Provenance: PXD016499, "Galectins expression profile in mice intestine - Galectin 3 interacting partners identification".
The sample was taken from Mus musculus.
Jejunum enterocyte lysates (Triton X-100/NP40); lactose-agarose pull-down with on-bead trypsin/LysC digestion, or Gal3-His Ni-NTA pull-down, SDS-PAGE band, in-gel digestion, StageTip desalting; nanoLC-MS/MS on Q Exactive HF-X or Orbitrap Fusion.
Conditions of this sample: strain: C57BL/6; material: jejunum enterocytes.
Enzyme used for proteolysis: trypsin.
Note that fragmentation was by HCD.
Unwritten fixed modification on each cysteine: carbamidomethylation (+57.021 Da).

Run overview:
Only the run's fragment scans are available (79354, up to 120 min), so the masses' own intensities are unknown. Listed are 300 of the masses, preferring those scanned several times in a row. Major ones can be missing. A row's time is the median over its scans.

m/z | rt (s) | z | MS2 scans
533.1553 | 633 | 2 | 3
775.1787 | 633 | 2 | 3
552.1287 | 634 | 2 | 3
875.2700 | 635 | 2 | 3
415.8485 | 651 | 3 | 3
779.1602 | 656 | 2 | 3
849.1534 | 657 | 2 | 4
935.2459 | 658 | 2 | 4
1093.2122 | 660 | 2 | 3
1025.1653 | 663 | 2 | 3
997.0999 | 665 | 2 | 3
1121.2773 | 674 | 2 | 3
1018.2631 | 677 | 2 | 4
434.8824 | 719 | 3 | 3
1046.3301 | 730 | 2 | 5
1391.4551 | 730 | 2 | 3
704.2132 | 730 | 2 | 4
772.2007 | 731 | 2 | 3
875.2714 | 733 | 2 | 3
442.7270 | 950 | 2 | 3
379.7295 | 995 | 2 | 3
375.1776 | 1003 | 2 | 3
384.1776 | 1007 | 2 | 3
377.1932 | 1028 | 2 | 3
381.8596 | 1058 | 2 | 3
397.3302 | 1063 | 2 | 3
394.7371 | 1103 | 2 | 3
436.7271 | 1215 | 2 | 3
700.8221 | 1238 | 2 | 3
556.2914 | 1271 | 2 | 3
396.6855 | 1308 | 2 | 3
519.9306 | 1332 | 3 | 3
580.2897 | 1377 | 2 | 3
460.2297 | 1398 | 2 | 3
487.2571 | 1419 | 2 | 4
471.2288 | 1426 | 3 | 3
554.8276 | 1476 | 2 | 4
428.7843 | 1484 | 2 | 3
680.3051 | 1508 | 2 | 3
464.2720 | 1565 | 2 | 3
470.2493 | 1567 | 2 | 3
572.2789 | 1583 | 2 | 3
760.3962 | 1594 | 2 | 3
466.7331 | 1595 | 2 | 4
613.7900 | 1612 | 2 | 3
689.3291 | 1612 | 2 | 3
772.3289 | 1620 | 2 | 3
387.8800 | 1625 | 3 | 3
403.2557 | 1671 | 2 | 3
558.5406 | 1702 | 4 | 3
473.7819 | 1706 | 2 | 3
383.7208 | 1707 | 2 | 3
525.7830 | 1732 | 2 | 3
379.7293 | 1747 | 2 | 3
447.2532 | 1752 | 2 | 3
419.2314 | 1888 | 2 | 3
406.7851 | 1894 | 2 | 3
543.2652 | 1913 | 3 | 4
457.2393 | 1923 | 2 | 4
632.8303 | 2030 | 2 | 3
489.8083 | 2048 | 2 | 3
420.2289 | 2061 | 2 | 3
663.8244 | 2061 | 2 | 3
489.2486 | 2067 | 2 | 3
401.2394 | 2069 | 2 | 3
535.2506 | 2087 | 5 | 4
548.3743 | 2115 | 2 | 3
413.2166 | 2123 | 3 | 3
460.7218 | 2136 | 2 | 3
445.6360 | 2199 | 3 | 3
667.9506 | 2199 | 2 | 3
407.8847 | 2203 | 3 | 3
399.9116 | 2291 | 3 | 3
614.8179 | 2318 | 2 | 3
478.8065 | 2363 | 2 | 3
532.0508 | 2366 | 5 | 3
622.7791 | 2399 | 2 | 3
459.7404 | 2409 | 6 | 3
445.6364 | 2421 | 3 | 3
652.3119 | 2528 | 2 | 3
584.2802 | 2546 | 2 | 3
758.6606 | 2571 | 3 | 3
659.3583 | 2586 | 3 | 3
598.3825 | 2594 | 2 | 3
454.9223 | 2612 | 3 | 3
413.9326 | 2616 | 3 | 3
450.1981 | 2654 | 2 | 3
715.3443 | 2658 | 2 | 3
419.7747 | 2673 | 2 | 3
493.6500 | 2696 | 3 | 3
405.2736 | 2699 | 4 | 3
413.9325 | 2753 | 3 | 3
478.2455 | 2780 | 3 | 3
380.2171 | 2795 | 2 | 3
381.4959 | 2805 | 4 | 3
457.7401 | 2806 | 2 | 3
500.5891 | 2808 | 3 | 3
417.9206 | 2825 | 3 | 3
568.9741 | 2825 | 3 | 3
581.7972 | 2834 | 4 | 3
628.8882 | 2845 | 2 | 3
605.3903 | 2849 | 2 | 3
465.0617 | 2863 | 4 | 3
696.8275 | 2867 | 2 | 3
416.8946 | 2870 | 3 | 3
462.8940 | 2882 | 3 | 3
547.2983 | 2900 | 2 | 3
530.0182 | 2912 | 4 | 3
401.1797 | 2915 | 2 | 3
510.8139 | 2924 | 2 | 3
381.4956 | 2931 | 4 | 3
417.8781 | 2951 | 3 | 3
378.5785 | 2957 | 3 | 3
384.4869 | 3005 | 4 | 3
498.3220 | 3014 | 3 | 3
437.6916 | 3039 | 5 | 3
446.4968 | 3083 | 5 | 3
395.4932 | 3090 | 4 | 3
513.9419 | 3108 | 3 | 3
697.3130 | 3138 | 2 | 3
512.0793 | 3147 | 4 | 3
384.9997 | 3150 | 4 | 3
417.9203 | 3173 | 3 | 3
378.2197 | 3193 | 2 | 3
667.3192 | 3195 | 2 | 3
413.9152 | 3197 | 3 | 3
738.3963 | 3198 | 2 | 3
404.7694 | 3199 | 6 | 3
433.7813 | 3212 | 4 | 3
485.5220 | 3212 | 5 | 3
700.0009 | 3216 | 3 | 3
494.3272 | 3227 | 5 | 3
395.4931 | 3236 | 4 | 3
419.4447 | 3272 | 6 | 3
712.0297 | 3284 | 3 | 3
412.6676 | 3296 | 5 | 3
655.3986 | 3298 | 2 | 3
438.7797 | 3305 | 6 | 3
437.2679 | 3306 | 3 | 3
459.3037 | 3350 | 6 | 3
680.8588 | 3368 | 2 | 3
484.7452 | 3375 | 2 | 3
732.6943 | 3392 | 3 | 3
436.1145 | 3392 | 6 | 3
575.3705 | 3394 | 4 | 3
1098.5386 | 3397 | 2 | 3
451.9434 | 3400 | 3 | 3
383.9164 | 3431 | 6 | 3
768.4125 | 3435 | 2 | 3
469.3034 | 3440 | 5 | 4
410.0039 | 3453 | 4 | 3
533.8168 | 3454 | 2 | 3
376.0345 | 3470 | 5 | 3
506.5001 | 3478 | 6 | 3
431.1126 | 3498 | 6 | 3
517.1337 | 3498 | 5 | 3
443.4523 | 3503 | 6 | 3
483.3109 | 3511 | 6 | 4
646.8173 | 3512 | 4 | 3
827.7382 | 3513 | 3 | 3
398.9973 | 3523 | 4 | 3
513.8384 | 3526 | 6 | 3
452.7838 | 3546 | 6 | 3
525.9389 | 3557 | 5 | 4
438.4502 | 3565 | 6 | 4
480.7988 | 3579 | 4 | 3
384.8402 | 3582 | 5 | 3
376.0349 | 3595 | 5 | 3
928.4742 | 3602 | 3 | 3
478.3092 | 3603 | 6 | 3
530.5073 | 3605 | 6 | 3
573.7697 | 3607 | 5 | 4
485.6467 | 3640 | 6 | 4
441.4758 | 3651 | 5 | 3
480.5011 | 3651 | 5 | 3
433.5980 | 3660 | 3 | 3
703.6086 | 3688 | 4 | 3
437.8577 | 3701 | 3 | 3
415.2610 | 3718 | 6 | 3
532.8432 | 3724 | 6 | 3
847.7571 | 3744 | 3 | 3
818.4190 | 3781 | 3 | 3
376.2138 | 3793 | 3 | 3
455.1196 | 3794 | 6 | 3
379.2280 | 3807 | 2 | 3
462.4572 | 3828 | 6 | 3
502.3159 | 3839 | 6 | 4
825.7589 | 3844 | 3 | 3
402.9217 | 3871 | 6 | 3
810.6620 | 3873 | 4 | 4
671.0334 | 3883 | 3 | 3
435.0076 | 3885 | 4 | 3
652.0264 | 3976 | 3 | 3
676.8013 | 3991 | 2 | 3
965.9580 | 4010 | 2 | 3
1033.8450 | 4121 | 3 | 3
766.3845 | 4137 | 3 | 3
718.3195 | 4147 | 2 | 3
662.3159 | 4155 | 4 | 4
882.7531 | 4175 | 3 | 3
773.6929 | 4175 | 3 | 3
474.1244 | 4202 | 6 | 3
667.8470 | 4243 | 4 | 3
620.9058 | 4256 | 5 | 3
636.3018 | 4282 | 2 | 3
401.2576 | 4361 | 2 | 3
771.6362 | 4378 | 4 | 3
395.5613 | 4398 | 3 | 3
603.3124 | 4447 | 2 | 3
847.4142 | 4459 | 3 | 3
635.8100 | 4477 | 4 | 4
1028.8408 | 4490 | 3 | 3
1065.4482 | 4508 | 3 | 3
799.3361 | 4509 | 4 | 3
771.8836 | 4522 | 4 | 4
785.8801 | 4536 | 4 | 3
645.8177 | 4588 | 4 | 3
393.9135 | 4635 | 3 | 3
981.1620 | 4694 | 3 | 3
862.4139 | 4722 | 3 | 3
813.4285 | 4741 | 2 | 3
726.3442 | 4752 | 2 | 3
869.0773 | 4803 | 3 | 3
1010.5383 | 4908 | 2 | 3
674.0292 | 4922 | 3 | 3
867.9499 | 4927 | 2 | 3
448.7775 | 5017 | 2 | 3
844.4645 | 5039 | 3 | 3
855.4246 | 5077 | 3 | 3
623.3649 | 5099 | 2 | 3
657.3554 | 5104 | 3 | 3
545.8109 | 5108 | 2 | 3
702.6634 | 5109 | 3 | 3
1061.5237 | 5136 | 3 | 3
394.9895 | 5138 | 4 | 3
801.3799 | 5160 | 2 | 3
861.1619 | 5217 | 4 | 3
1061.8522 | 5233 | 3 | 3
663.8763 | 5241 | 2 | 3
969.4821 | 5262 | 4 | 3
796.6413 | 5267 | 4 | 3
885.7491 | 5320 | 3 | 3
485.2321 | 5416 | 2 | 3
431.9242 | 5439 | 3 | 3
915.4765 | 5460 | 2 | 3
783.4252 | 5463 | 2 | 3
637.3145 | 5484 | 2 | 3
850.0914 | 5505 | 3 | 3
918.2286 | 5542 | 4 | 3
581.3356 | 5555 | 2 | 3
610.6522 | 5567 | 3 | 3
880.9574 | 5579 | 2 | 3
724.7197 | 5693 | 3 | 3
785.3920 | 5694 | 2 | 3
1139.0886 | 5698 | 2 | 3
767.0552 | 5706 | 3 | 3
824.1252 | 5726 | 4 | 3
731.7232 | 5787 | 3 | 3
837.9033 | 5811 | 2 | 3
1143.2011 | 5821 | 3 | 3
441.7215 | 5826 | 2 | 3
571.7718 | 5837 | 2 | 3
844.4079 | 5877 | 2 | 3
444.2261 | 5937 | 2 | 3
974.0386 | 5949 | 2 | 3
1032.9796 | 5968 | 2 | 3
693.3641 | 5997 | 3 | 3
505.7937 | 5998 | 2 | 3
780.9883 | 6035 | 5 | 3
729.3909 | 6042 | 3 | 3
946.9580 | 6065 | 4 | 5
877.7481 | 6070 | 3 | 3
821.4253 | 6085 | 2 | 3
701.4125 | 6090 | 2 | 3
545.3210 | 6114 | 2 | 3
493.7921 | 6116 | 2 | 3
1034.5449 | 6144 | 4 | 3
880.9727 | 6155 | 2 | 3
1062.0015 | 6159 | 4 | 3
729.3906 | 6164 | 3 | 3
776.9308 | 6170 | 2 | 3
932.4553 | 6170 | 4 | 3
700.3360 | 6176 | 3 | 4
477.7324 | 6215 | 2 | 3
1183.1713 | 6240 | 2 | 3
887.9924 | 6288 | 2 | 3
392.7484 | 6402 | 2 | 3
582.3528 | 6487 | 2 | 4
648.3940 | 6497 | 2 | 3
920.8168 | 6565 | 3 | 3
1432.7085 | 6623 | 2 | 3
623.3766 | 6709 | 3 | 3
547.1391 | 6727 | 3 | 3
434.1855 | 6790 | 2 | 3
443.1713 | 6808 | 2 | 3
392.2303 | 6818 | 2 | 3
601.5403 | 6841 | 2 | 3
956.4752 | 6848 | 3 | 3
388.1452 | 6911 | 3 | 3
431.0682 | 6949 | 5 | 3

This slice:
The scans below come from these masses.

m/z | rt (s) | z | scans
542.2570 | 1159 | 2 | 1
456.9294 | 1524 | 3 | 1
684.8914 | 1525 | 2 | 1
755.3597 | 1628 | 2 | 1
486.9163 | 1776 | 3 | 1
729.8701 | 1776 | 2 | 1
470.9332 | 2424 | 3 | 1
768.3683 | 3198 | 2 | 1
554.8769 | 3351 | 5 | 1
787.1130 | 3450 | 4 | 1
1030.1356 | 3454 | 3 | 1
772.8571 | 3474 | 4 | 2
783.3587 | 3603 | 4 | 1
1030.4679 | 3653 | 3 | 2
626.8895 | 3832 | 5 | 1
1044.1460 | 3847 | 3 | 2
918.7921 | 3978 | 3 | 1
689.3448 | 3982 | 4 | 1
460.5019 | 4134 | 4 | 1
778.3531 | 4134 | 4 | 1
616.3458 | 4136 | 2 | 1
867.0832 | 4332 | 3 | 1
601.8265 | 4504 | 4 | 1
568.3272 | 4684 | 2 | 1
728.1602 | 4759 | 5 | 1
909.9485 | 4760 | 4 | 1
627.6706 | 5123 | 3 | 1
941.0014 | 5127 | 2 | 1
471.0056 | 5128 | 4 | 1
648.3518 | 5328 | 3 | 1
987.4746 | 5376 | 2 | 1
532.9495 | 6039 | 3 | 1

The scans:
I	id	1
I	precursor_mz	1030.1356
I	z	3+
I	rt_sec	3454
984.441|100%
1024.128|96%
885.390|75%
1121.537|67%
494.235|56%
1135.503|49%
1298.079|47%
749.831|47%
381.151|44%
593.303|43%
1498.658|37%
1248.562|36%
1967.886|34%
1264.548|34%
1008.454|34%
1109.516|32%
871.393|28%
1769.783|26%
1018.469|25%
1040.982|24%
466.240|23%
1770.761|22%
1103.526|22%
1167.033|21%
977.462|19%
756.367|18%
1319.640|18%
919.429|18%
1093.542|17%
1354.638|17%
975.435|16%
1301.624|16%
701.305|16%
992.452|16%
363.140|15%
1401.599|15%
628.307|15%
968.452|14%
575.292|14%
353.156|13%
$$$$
Interpreted peaks: 984.441 is y17++, 1024.128 is prec-H2O+++, 885.390 is y15++, 1121.537 is b10+, 494.235 is b5+, 1135.503 is y9+, 749.831 is y12++, 381.151 is b4+, 593.303 is b6+, 1498.658 is y12+, 1248.562 is y21++, 1967.886 is y17+, 1264.548 is y10+, 1008.454 is b9+, 1109.516 is y19++, 871.393 is b8+, 1769.783 is y15+, 1040.982 is y18++, 466.240 is a5+, 1103.526 is b10-H2O+, 1167.033 is y20++, 977.462 is b18++, 756.367 is b7+, 1319.640 is b12+, 919.429 is y7+, 1093.542 is a10+, 1354.638 is y23++, 975.435 is y17-H2O++, 1301.624 is b12-H2O+, 701.305 is y11++, 363.140 is b4-H2O+, 1401.599 is y11+, 968.452 is b18-H2O++, 575.292 is b6-H2O+, 353.156 is a4+
Proposed sequence: EGGHIVYDHLPTPSSPHESENEECVRI (99%)

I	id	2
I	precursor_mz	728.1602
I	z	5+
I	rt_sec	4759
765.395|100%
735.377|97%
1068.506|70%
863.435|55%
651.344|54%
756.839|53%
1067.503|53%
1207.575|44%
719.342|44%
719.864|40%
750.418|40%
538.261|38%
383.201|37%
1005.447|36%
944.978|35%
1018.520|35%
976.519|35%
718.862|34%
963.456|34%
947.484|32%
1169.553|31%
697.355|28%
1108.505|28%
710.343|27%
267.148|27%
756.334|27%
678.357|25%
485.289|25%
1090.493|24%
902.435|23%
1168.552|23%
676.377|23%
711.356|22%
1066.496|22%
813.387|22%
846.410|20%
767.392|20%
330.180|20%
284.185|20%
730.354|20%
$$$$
Interpreted peaks: 765.395 is y6+, 651.344 is b6+, 750.418 is b7+, 538.261 is b5+, 383.201 is y6++, 730.354 is y12++
Proposed sequence: GHTEIIVPQLTESYNSHRDPPEEEIPFCTLK (60%); alternatively anything else (40%)

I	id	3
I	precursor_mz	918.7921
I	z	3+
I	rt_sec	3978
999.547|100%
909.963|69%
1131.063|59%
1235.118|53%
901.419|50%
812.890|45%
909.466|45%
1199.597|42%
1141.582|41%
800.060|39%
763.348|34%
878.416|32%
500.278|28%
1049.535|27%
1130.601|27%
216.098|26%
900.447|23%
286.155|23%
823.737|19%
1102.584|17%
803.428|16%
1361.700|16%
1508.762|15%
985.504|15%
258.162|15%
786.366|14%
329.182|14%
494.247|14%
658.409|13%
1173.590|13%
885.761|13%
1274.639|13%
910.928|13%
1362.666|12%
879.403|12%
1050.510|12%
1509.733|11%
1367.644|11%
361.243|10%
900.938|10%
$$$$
Interpreted peaks: 999.547 is y8+, 1131.063 is y18++, 1235.118 is y20++, 812.890 is b13++, 1199.597 is y19++, 800.060 is y19+++, 763.348 is b12++, 878.416 is b14++, 500.278 is y8++, 1049.535 is y17++, 1130.601 is y9+, 286.155 is b2+, 803.428 is y6+, 258.162 is a2+, 786.366 is b6+, 494.247 is b4+
Proposed sequence: VWAHYEERPVEEVMPVLEEKER (90%)

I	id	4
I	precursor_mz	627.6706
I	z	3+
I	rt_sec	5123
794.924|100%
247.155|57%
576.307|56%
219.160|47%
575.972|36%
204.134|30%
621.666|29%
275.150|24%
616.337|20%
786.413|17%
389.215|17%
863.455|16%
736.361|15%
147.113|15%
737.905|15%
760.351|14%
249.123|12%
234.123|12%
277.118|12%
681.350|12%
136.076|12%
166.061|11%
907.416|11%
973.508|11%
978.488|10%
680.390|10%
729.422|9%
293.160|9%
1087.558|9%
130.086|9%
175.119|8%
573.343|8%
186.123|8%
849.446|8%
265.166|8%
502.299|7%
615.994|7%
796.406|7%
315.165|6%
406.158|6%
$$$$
Interpreted peaks: 794.924 is y14++, 576.307 is y15+++ isotope, 575.972 is y15+++, 204.134 is y2+, 621.666 is prec-H2O+++, 275.150 is b2-H2O+, 616.337 is y6+, 786.413 is y14-NH3++, 389.215 is y4+, 863.455 is y15++, 147.113 is y1+, 737.905 is y13++, 681.350 is b11-H2O++, 680.390 is y12++, 729.422 is y7+, 293.160 is b2+, 130.086 is y1-NH3+, 573.343 is y10++, 186.123 is y2-H2O+, 265.166 is a2+, 502.299 is y5+, 315.165 is y3-NH3+
Proposed sequence: (ac)-IHNDVDRFLINLGQGK (85%); alternatively anything else (15%)

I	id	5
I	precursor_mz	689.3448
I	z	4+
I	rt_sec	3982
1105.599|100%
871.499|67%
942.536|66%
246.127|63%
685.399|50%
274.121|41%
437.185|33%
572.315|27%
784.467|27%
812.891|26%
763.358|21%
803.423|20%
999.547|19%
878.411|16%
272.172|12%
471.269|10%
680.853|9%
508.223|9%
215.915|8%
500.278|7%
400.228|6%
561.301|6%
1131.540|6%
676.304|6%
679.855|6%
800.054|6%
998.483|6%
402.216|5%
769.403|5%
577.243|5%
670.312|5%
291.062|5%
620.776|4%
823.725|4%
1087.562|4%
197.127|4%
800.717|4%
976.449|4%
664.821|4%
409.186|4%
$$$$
The same neutral mass as scan 3, in a different charge state and at about the same time. The peaks in common include scan 3's b12++, b13++, b14++, y6+, y8+, y8++ and y19+++.
Interpreted peaks: 812.891 is b13++, 763.358 is b12++, 803.423 is y6+, 999.547 is y8+, 878.411 is b14++, 500.278 is y8++, 561.301 is y4+, 679.855 is y11++, 800.054 is y19+++, 402.216 is y6++
Proposed sequence: VWAHYEERPVEEVMPVLEEKER (90%)
Probably mixed in: CLYASVLTAQPR [z=2] - 272.172 is y2+, 274.121 is b2+, 400.228 is y3+, 437.185 is b3+, 471.269 is y4+, 508.223 is b4+, 572.315 is y5+, 685.399 is y6+, 784.467 is y7+, 871.499 is y8+, 942.536 is y9+, 1105.599 is y10+

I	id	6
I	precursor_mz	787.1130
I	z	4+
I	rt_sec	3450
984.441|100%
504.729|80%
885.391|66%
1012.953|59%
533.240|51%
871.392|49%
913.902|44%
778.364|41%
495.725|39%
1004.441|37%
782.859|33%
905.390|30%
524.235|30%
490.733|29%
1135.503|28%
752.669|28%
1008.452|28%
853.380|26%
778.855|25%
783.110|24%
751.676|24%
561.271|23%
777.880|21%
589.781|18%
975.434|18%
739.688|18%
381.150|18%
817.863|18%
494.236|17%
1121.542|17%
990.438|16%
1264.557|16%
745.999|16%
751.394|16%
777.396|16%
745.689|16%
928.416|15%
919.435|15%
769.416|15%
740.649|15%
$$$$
Interpreted peaks: none made
Proposed sequence: not identified

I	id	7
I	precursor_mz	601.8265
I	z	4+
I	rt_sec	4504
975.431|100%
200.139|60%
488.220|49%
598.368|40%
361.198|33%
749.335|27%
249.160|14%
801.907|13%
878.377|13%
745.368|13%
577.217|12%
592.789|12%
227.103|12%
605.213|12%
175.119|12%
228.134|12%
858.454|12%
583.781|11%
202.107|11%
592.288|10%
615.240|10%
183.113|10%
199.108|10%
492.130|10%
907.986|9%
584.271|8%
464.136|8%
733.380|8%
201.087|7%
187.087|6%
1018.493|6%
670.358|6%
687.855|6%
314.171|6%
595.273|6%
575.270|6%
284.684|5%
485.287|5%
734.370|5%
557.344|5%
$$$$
Interpreted peaks: 249.160 is a2+, 801.907 is y13++, 745.368 is y12++, 858.454 is y14++, 907.986 is y15++, 687.855 is y11++
Proposed sequence: YLAEIVLIDDFSNKEHLKEK (90%)

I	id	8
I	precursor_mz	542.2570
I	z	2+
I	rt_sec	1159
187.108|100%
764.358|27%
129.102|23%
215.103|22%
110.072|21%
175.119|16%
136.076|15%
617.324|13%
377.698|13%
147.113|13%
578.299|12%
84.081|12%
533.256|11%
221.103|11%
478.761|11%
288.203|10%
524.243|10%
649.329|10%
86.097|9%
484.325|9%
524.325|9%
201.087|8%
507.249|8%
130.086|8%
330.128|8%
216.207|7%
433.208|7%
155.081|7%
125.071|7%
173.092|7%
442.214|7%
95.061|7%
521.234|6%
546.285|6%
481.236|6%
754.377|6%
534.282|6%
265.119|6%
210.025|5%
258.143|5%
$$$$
Interpreted peaks: 110.072 is imm(H), 175.119 is y1+, 617.324 is y5+, 377.698 is y6++, 533.256 is prec-H2O++, 288.203 is y2+, 86.097 is imm(L/I), 201.087 is b2+, 330.128 is b3+, 433.208 is y7-H2O++, 173.092 is a2+, 442.214 is y7++, 546.285 is y4+, 754.377 is y6+
Proposed sequence: AEEHAEELR (99%)

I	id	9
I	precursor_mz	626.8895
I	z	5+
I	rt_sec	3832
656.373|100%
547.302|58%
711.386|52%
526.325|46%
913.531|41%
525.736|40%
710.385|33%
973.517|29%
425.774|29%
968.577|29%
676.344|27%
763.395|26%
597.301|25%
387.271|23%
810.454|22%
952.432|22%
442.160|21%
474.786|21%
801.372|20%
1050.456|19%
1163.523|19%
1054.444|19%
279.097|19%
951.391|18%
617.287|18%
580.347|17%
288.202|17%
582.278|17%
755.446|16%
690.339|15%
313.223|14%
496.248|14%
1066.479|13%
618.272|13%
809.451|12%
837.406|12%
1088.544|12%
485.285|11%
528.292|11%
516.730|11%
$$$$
Interpreted peaks: none made
Proposed sequence: no peptide assigned

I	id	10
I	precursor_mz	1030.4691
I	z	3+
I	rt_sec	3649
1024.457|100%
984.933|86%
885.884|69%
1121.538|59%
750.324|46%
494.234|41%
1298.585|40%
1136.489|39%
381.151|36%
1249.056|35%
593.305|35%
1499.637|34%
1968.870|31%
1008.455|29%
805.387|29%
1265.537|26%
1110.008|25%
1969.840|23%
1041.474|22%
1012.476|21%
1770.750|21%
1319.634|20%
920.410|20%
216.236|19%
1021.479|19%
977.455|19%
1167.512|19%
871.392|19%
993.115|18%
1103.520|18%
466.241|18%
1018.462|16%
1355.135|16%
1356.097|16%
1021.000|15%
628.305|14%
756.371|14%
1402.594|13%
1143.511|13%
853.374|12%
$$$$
Relative to scan 1, the neutral mass is about 1.00 Da heavier. The peaks in common include scan 1's b5+, b6+, b7+, b8+, b9+, b10+, b12+ and b18++. Moved by the same mass: scan 1's y7+ to 920.410, y9+ to 1136.489, y10+ to 1265.537, y11+ to 1402.594, y12+ to 1499.637.
Interpreted peaks: 1024.457 is prec-H2O+++, 984.933 is y17++, 885.884 is y15++, 1121.538 is b10+, 750.324 is y12++, 494.234 is b5+, 1298.585 is y22++, 1136.489 is y9+, 381.151 is b4+, 1249.056 is y21++, 593.305 is b6+, 1499.637 is y12+, 1968.870 is y17+, 1008.455 is b9+, 805.387 is y6+, 1265.537 is y10+, 1110.008 is y19++, 1041.474 is y18++, 1770.750 is y15+, 1319.634 is b12+, 920.410 is y7+, 977.455 is b18++, 1167.512 is y20++, 871.392 is b8+, 1103.520 is b10-H2O+, 466.241 is a5+, 1355.135 is y23++, 756.371 is b7+, 1402.594 is y11+, 853.374 is b8-H2O+
Proposed sequence: EGGHIVYDHLPTPSSPHESEN(deam)EECVRI (98%)

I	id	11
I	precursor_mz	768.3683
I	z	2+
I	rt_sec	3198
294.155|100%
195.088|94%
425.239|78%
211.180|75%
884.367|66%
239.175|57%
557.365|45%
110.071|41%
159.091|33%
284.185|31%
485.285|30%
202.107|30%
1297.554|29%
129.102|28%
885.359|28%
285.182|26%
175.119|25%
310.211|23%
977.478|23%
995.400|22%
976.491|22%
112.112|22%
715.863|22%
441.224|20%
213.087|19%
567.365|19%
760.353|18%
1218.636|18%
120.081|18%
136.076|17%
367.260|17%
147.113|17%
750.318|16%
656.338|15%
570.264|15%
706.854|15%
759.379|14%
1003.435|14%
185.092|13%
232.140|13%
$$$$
Interpreted peaks: 425.239 is b4+, 211.180 is a2+, 884.367 is y7+, 239.175 is b2+, 110.071 is imm(H), 1297.554 is y11+, 129.102 is y1-H2O+, 310.211 is b3+, 995.400 is y8-NH3+, 147.113 is y1+
Proposed sequence: (+26)-VLADVQPCHNNDK (35%); alternatively anything else (65%)

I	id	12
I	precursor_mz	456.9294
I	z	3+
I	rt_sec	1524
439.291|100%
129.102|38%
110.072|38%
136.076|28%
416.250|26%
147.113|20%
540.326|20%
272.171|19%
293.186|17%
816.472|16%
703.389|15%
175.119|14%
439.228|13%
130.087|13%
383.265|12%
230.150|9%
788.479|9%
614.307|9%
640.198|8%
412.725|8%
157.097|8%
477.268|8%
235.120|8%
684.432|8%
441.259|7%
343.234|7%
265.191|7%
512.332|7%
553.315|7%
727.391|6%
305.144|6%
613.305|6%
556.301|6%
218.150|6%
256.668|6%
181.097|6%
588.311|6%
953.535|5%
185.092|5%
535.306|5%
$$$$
Interpreted peaks: 129.102 is y1-H2O+, 110.072 is imm(H), 136.076 is imm(Y), 416.250 is y4+, 147.113 is y1+, 540.326 is b5+, 816.472 is b7+, 703.389 is b6+, 130.087 is y1-NH3+, 788.479 is a7+, 477.268 is b8++, 441.259 is b4+, 512.332 is a5+, 553.315 is y5+, 218.150 is y2+, 953.535 is b8+
Proposed sequence: IRGNVYIHPTAK (99%)

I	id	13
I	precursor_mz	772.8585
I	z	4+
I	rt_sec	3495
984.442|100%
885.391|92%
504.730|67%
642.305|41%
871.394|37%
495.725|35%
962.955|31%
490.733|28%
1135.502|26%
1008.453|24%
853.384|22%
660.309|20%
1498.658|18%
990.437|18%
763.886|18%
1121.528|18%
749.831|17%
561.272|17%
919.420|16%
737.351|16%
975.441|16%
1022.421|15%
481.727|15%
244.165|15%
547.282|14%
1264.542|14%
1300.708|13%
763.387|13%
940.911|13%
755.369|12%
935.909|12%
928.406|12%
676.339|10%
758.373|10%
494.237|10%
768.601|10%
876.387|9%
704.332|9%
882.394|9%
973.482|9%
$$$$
Same neutral mass as scan 1, at another charge. Recurring here: scan 1's b10+, y7+, y9+, y10+, y12+, y12++, y15++ and y17++.
Interpreted peaks: 984.442 is y17++, 885.391 is y15++, 504.730 is b9++, 871.394 is b8+, 495.725 is b9-H2O++, 1135.502 is y9+, 1008.453 is b9+, 853.384 is b8-H2O+, 1498.658 is y12+, 990.437 is b9-H2O+, 1121.528 is b10+, 749.831 is y12++, 561.272 is b10++, 919.420 is y7+, 975.441 is y17-H2O++, 1264.542 is y10+, 935.909 is y16++, 676.339 is y5+, 494.237 is b5+, 768.601 is prec-NH3++++, 876.387 is y15-H2O++
Proposed sequence: EGGHIVYDHLPTPSSPHESENEECVRI (90%)

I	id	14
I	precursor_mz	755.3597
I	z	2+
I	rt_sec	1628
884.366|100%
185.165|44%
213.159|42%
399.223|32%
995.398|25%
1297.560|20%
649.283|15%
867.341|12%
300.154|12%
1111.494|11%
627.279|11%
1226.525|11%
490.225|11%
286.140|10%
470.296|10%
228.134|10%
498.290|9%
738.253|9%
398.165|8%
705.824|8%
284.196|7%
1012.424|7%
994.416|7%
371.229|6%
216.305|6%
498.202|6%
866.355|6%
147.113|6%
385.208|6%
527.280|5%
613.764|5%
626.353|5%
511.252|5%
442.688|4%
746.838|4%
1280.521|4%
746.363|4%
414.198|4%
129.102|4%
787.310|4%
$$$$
Interpreted peaks: 884.366 is y7+, 185.165 is a2+, 213.159 is b2+, 399.223 is b4+, 995.398 is y8-NH3+, 1297.560 is y11+, 649.283 is y11++, 867.341 is y7-NH3+, 300.154 is int(LAD), 1111.494 is y9+, 627.279 is y5+, 1226.525 is y10+, 490.225 is y4+, 286.140 is int(ADV), 470.296 is a5+, 228.134 is int(VQ), 498.290 is b5+, 705.824 is y12++, 284.196 is b3+, 1012.424 is y8+, 994.416 is y8-H2O+, 371.229 is a4+, 498.202 is y8-NH3++, 866.355 is y7-H2O+, 147.113 is y1+, 613.764 is y10++, 626.353 is b6+, 442.688 is y7++, 746.838 is prec-NH3++, 1280.521 is y11-NH3+, 414.198 is int(ADVQ), 129.102 is y1-H2O+, 787.310 is y6+
Proposed sequence: VLADVQPCHNNDK (99%)

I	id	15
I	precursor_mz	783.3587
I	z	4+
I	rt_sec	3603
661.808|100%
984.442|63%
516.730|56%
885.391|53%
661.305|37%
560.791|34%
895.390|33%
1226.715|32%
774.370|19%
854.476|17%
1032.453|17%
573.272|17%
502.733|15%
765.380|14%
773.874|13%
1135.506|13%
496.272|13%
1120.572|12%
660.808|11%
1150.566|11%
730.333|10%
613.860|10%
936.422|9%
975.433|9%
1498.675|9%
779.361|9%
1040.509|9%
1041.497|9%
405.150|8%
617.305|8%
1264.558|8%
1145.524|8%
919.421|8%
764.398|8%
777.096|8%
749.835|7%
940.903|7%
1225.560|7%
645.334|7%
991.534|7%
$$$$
Interpreted peaks: none made
Proposed sequence: unassigned

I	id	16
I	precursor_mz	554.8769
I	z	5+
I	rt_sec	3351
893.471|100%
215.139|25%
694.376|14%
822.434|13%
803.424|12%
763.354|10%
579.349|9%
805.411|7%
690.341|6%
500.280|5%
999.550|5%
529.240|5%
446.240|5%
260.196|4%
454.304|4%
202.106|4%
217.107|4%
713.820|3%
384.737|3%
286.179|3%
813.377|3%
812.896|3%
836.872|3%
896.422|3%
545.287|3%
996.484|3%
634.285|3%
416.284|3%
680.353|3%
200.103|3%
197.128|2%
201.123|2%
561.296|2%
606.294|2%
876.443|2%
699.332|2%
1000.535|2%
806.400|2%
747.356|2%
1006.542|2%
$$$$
Relative to scan 3, the neutral mass is about 15.99 Da heavier. The peaks in common include scan 3's b12++, b13++, y6+, y8+ and y8++.
Interpreted peaks: 803.424 is y6+, 763.354 is b12++, 690.341 is y5+, 500.280 is y8++, 999.550 is y8+, 812.896 is b13++, 561.296 is y4+
Proposed sequence: VWAHYEERPVEEVM(ox)PVLEEKER (90%)
Probably mixed in: TIAQDYGVLK [z=2] - 215.139 is b2+, 260.196 is y2+, 286.179 is b3+, 416.284 is y4+, 579.349 is y5+, 694.376 is y6+, 822.434 is y7+, 893.471 is y8+

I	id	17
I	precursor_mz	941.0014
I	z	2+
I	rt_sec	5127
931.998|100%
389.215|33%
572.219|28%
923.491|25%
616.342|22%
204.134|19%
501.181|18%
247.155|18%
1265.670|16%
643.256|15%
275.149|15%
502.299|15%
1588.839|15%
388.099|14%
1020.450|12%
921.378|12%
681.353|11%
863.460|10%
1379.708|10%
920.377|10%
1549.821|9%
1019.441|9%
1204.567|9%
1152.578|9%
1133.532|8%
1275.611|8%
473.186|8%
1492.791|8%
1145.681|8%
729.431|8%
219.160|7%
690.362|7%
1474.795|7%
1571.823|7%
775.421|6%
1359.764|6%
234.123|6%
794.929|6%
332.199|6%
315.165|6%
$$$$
Same neutral mass as scan 4, at another charge and at about the same time. The peaks in common include that scan's y2+, y4+, y5+, y6+, y7+, y14++ and y15++.
Interpreted peaks: 931.998 is prec-H2O++, 389.215 is y4+, 616.342 is y6+, 204.134 is y2+, 1265.670 is b10+, 275.149 is b2-H2O+, 502.299 is y5+, 1588.839 is y14+, 681.353 is b11-H2O++, 863.460 is y15++, 1379.708 is b11+, 1549.821 is b13+, 1152.578 is b9+, 1492.791 is b12+, 1145.681 is y10+, 729.431 is y7+, 690.362 is b11++, 1474.795 is y13+, 1571.823 is y14-NH3+, 775.421 is b13++, 1359.764 is y12+, 794.929 is y14++, 332.199 is y3+, 315.165 is y3-NH3+
Proposed sequence: (ac)-IHNDVDRFLINLGQGK (80%); alternatively anything else (20%)

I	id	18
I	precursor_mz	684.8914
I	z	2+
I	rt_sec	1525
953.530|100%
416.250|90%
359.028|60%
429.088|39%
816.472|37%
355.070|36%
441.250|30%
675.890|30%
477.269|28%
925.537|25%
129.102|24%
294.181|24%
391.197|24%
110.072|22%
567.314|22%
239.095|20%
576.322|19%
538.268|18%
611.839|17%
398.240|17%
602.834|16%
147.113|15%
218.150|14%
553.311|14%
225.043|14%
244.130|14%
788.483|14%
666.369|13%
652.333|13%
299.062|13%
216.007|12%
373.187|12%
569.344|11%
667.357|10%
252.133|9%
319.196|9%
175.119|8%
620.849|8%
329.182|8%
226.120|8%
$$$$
Same neutral mass as scan 12, in a different charge state and at about the same time. The peaks in common include that scan's b7+, b8+, b8++, y1+, y2+, y4+ and y5+.
Interpreted peaks: 953.530 is b8+, 416.250 is y4+, 816.472 is b7+, 675.890 is prec-H2O++, 477.269 is b8++, 925.537 is a8+, 129.102 is y1-H2O+, 110.072 is imm(H), 567.314 is b10-H2O++, 576.322 is b10++, 611.839 is b11++, 398.240 is y4-H2O+, 602.834 is b11-H2O++, 147.113 is y1+, 218.150 is y2+, 553.311 is y5+, 788.483 is a7+, 319.196 is y3+
Proposed sequence: IRGNVYIHPTAK (99%)

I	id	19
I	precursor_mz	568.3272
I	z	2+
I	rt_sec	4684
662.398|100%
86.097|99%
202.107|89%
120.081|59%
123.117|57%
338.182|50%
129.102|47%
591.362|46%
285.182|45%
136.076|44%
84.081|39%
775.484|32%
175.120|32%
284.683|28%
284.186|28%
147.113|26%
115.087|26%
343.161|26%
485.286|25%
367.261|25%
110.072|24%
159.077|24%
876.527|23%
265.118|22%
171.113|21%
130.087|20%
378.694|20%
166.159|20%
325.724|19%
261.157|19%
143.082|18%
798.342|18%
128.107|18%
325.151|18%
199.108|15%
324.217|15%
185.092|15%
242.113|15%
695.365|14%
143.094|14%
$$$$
Interpreted peaks: 662.398 is y6+, 86.097 is imm(L/I), 120.081 is imm(F), 591.362 is y5+, 775.484 is y7+, 175.120 is y1+, 343.161 is b4-H2O+, 159.077 is b2+, 876.527 is y8+, 242.113 is b3-H2O+
Proposed sequence: TGTTIAGLVFR (99%)

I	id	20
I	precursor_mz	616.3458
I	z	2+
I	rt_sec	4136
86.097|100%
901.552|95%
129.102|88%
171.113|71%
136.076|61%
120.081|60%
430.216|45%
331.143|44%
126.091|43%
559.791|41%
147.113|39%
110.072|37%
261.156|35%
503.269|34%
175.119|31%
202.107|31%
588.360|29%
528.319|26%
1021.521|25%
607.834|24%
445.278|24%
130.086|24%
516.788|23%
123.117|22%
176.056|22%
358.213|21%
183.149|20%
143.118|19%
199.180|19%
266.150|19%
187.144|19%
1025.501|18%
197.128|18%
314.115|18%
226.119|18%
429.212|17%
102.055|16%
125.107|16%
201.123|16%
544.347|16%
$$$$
Interpreted peaks: 86.097 is imm(L/I), 901.552 is y8+, 129.102 is y1-H2O+, 171.113 is b1+, 120.081 is imm(F), 331.143 is b2+, 147.113 is y1+, 261.156 is y2+, 528.319 is int(PFIVA), 607.834 is prec-NH3++, 445.278 is y4+, 130.086 is y1-NH3+, 358.213 is int(PFI), 143.118 is a1+, 314.115 is b2-NH3+, 544.347 is y5+
Proposed sequence: (ac)-KCPFIVALNK (85%); alternatively anything else (15%)

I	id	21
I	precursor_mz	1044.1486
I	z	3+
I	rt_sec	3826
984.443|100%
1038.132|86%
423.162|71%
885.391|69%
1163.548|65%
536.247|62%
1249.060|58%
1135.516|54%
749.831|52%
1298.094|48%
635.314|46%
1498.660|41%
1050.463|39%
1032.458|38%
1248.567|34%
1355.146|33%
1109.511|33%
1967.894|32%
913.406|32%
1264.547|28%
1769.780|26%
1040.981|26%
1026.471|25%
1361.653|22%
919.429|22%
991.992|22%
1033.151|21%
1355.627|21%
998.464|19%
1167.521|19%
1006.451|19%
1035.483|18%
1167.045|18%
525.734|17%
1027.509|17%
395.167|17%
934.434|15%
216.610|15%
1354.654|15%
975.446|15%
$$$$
Interpreted peaks: 984.443 is y17++, 1038.132 is prec-H2O+++, 423.162 is b4+, 885.391 is y15++, 1163.548 is b10+, 536.247 is b5+, 1249.060 is y21++ isotope, 749.831 is y12++, 1298.094 is y22++, 635.314 is b6+, 1498.660 is y12+, 1050.463 is b9+, 1032.458 is b9-H2O+, 1248.567 is y21++, 1109.511 is y19++, 1967.894 is y17+, 913.406 is b8+, 1264.547 is y10+, 1769.780 is y15+, 1040.981 is y18++, 1361.653 is b12+, 919.429 is y7+, 998.464 is b18++, 525.734 is b9++, 395.167 is a4+, 975.446 is y17-H2O++
Proposed sequence: (ac)-EGGHIVYDHLPTPSSPHESENEECVRI (35%); alternatively anything else (65%)

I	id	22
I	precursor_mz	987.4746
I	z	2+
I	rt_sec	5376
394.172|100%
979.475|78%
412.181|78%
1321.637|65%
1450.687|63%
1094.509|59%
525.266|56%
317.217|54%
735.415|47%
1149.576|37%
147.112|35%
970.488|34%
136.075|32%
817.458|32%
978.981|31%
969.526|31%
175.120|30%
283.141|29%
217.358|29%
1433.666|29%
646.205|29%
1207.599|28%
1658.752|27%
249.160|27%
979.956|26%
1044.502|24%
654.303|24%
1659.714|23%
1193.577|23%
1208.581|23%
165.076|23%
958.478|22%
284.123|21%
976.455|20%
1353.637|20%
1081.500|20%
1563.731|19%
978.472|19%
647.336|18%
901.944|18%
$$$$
Interpreted peaks: none made
Proposed sequence: none found

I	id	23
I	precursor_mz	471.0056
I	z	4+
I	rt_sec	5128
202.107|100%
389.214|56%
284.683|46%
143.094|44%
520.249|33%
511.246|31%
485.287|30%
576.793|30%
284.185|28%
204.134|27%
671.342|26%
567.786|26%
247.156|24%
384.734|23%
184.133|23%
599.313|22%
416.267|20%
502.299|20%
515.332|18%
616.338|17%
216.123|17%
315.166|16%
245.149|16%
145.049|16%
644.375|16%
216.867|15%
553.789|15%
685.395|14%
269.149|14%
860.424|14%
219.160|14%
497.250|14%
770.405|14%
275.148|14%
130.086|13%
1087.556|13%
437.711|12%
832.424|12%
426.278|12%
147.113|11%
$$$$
Interpreted peaks: 389.214 is y4+, 520.249 is b8++, 511.246 is b8-H2O++, 576.793 is b9++, 204.134 is y2+, 567.786 is b9-H2O++, 599.313 is y6-NH3+, 502.299 is y5+, 616.338 is y6+, 315.166 is y3-NH3+, 275.148 is b2-H2O+, 130.086 is y1-NH3+, 437.711 is b7-H2O++, 147.113 is y1+
Proposed sequence: (ac)-IHNDVDRFLINLGQGK (40%); alternatively anything else (60%)

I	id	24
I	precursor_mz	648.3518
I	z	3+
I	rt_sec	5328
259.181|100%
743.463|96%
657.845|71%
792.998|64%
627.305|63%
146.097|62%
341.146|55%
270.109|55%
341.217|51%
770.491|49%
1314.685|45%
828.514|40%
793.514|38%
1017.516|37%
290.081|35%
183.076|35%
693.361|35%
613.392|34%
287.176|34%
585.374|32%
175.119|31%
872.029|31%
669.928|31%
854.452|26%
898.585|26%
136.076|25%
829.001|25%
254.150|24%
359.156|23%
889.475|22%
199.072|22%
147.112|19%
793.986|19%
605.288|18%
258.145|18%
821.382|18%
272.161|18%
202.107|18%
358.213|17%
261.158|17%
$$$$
Interpreted peaks: 259.181 is a2+, 657.845 is y11++, 1314.685 is y11+, 1017.516 is y8+, 693.361 is y12++, 287.176 is b2+, 175.119 is y1+, 854.452 is y7+, 136.076 is imm(Y), 254.150 is int(ASI-H2O), 272.161 is int(ASI), 358.213 is b3+
Proposed sequence: (+26)-IFASIAPSIYGHEDIKR (35%); alternatively anything else (65%)

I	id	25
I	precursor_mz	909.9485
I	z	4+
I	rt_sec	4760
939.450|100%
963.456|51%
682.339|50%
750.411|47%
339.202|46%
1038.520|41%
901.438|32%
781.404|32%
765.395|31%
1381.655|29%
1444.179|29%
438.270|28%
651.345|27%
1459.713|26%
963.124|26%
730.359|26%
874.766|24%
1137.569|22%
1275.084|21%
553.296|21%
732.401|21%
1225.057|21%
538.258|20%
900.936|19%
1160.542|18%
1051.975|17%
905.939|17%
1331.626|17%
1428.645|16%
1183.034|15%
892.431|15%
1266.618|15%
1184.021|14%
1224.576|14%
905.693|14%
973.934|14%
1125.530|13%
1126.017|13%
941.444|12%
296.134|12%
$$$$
Interpreted peaks: 963.456 is y24+++ isotope, 750.411 is b7+, 339.202 is int(PQL), 765.395 is y6+, 1444.179 is y24++, 438.270 is int(IVPQ), 651.345 is b6+, 1459.713 is y12+, 963.124 is y24+++, 730.359 is y12++, 1275.084 is y21++, 732.401 is b7-H2O+, 538.258 is b5+, 905.939 is prec-NH3++++ isotope, 1331.626 is y22++, 905.693 is prec-NH3++++, 296.134 is b3+
Proposed sequence: GHTEIIVPQLTESYNSHRDPPEEEIPFCTLK (90%)

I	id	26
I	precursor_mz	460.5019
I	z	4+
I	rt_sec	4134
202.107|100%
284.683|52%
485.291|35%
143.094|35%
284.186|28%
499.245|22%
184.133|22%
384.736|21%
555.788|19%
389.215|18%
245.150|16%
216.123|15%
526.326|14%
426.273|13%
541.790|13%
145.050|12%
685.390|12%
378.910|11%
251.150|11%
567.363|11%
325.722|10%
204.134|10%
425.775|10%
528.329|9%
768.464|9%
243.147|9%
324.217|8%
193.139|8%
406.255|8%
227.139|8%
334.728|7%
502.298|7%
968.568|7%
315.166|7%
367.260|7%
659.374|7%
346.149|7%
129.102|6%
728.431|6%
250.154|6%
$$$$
Relative to scan 4, this peptide measures about 42.01 Da lighter. Recurring here: that scan's y2+, y4+ and y5+. Shifted by that mass: that scan's b2+ to 251.150.
Interpreted peaks: 499.245 is b8++, 555.788 is b9++, 389.215 is y4+, 251.150 is b2+, 204.134 is y2+, 502.298 is y5+, 315.166 is y3-NH3+, 129.102 is y1-H2O+
Proposed sequence: IHNDVDRFLINLGQGK (90%)

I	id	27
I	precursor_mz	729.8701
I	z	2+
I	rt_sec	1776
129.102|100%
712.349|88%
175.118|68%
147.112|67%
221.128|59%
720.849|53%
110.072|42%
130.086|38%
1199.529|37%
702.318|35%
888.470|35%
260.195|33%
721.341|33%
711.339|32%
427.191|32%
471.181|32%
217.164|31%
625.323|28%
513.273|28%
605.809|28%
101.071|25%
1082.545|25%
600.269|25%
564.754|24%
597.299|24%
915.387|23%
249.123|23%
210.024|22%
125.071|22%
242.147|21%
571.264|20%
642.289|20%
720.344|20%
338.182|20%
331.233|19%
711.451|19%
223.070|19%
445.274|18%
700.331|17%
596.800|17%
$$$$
Interpreted peaks: 129.102 is y1-H2O+, 147.112 is y1+, 221.128 is a2+, 720.849 is prec-H2O++, 110.072 is imm(H), 130.086 is y1-NH3+, 1199.529 is b11+, 888.470 is y8+, 260.195 is y2+, 721.341 is prec-NH3++, 513.273 is y9++, 605.809 is y11++, 101.071 is imm(Q), 1082.545 is y10+, 600.269 is b11++, 564.754 is b10++, 597.299 is y11-NH3++, 915.387 is b8+, 249.123 is b2+, 571.264 is b5+, 331.233 is y3+, 445.274 is y4+, 596.800 is y11-H2O++
Proposed sequence: TFQGHTNEVNAIK (99%)

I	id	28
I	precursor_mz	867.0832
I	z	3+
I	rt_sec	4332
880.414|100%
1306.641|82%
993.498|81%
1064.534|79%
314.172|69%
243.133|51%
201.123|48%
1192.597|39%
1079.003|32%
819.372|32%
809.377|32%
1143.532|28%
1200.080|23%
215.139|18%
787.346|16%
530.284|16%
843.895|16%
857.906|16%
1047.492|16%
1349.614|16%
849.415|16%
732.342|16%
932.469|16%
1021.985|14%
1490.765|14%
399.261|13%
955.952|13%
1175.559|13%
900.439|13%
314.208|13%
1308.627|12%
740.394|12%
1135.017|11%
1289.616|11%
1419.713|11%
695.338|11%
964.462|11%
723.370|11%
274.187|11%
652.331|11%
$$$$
Interpreted peaks: 201.123 is b2+, 1079.003 is y19++, 819.372 is y7+, 1143.532 is y20++, 1200.080 is y21++, 787.346 is y14++, 530.284 is y4+, 843.895 is y15++, 1047.492 is y9+, 1349.614 is y12+, 732.342 is y6+, 932.469 is y8+, 1021.985 is y18++, 955.952 is y17-NH3++, 1175.559 is y10+, 900.439 is y16++, 314.208 is b3+, 1135.017 is y20-NH3++, 964.462 is y17++
Proposed sequence: SLLENDQLLSHSSQDLSSDAFHR (99%)
Probably mixed in: IEAINQAIANEYEVR [z=2] - 243.133 is b2+, 274.187 is y2+, 314.172 is b3+, 695.338 is y5+, 740.394 is b7+, 809.377 is y6+, 880.414 is y7+, 993.498 is y8+, 1064.534 is y9+, 1192.597 is y10+, 1306.641 is y11+, 1490.765 is y13+

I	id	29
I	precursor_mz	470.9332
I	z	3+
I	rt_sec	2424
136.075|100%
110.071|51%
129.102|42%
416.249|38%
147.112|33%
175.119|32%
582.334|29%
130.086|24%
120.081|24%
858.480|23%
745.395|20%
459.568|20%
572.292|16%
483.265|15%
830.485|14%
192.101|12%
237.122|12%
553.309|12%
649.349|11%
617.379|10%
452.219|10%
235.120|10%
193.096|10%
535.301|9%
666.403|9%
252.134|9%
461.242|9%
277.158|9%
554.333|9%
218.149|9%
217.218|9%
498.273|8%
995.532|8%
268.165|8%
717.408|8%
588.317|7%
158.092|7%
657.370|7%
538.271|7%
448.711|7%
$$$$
Interpreted peaks: 136.075 is imm(Y), 110.071 is imm(H), 129.102 is y1-H2O+, 416.249 is y4+, 147.112 is y1+, 582.334 is b5+, 130.086 is y1-NH3+, 858.480 is b7+, 745.395 is b6+, 483.265 is b4+, 830.485 is a7+, 553.309 is y5+, 235.120 is int(HP), 535.301 is y5-H2O+, 277.158 is y5++, 218.149 is y2+, 498.273 is b8++, 995.532 is b8+, 588.317 is b10-H2O++
Proposed sequence: (ac)-IRGNVYIHPTAK (40%); alternatively anything else (60%)

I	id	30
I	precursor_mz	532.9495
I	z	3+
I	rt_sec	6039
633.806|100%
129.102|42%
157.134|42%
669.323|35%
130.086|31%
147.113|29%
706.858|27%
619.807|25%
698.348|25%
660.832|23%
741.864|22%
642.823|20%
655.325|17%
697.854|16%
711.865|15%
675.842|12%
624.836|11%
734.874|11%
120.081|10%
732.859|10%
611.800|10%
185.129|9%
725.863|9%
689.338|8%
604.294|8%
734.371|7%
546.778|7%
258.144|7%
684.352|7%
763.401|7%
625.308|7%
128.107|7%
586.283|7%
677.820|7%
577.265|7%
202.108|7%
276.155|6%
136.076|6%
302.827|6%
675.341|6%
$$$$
Interpreted peaks: 129.102 is y1-H2O+, 157.134 is a2+, 130.086 is y1-NH3+, 147.113 is y1+, 706.858 is y13++, 698.348 is y13-NH3++, 642.823 is y12++, 697.854 is y13-H2O++, 120.081 is imm(F), 185.129 is b2+, 763.401 is y14++, 586.283 is y11++
Proposed sequence: ALQLGTLFSPAEALK with a calcium ion in place of two protons (+37.947 Da) (unlocalised) (40%); alternatively GTKMQSNKAFNLEK with an M+1 precursor (15%); alternatively anything else (45%)

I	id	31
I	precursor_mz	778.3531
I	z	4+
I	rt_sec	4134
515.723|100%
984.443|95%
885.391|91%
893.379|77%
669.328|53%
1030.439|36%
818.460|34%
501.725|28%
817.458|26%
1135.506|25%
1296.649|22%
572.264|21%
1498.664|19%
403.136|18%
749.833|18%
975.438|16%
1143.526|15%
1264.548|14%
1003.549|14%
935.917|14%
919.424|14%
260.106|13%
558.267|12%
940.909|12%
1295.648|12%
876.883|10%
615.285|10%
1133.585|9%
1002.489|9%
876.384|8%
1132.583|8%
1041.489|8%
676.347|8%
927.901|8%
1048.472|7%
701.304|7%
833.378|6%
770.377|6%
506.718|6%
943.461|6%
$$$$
Against scan 13, this peptide measures about 21.98 Da heavier. Shared peaks include that scan's y7+, y9+, y10+, y12+, y12++, y15++, y16++ and y17++. Shifted by that mass, divided by the ion's charge: scan 13's b8+ to 893.379, b9+ to 1030.439, b9++ to 515.723, b10+ to 1143.526, b10++ to 572.264.
Interpreted peaks: 515.723 is b9++, 984.443 is y17++, 885.391 is y15++, 893.379 is b8+, 1030.439 is b9+, 1135.506 is y9+, 572.264 is b10++, 1498.664 is y12+, 403.136 is b4+, 749.833 is y12++, 975.438 is y17-H2O++, 1143.526 is b10+, 1264.548 is y10+, 935.917 is y16++, 919.424 is y7+, 260.106 is int(CV), 876.883 is y15-NH3++, 615.285 is b6+, 876.384 is y15-H2O++, 676.347 is y5+, 1048.472 is y8+, 701.304 is y11++, 506.718 is b9-H2O++
Proposed sequence: EGGHIVYDHLPTPSSPHESENEECVRI + a sodium ion in place of a proton (+21.982 Da) (site open) (90%)

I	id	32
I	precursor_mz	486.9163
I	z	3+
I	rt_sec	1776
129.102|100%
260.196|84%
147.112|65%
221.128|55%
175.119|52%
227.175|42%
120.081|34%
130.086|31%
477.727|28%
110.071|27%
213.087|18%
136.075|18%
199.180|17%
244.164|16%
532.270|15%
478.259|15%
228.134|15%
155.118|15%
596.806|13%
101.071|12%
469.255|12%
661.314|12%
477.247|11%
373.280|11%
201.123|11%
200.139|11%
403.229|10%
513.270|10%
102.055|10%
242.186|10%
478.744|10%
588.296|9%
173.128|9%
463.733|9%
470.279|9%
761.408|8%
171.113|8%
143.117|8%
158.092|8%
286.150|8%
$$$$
Same neutral mass as scan 27, at another charge and at about the same time. Shared peaks include scan 27's y1+, y2+ and y9++.
Interpreted peaks: 129.102 is y1-H2O+, 260.196 is y2+, 147.112 is y1+, 221.128 is a2+, 120.081 is imm(F), 130.086 is y1-NH3+, 110.071 is imm(H), 596.806 is y11-H2O++, 101.071 is imm(Q), 513.270 is y9++, 102.055 is imm(E), 242.186 is y2-H2O+
Proposed sequence: TFQGHTNEVNAIK (90%)

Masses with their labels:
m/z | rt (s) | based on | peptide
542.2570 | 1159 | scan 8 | AEEHAEELR
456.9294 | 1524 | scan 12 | IRGNVYIHPTAK
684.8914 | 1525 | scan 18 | IRGNVYIHPTAK
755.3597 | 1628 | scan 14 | VLADVQPCHNNDK
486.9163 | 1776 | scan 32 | TFQGHTNEVNAIK
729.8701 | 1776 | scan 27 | TFQGHTNEVNAIK
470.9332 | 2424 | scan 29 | (ac)-IRGNVYIHPTAK (only a guess)
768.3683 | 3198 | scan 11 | (+26)-VLADVQPCHNNDK (only a guess)
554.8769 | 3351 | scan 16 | VWAHYEERPVEEVM(ox)PVLEEKER
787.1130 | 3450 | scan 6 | unknown
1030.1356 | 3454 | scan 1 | EGGHIVYDHLPTPSSPHESENEECVRI
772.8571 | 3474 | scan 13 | EGGHIVYDHLPTPSSPHESENEECVRI
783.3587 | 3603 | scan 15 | unknown
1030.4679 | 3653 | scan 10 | EGGHIVYDHLPTPSSPHESEN(deam)EECVRI
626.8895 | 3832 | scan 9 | unknown
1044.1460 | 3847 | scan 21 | (ac)-EGGHIVYDHLPTPSSPHESENEECVRI (only a guess)
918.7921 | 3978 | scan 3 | VWAHYEERPVEEVMPVLEEKER
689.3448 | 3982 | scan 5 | VWAHYEERPVEEVMPVLEEKER
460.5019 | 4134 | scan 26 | IHNDVDRFLINLGQGK
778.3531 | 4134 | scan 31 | EGGHIVYDHLPTPSSPHESENEECVRI with a sodium ion in place of a proton (+21.982 Da) (unlocalised)
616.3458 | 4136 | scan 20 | (ac)-KCPFIVALNK
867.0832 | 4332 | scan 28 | SLLENDQLLSHSSQDLSSDAFHR
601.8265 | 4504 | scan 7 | YLAEIVLIDDFSNKEHLKEK
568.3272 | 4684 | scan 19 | TGTTIAGLVFR
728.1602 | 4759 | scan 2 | GHTEIIVPQLTESYNSHRDPPEEEIPFCTLK (uncertain)
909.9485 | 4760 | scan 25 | GHTEIIVPQLTESYNSHRDPPEEEIPFCTLK
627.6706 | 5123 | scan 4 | (ac)-IHNDVDRFLINLGQGK
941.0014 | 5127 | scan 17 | (ac)-IHNDVDRFLINLGQGK (uncertain)
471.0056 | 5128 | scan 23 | (ac)-IHNDVDRFLINLGQGK (only a guess)
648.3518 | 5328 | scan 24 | (+26)-IFASIAPSIYGHEDIKR (only a guess)
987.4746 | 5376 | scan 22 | unknown
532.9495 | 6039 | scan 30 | ALQLGTLFSPAEALK and a calcium ion in place of two protons (+37.947 Da), position not fixed by the fragments (only a guess)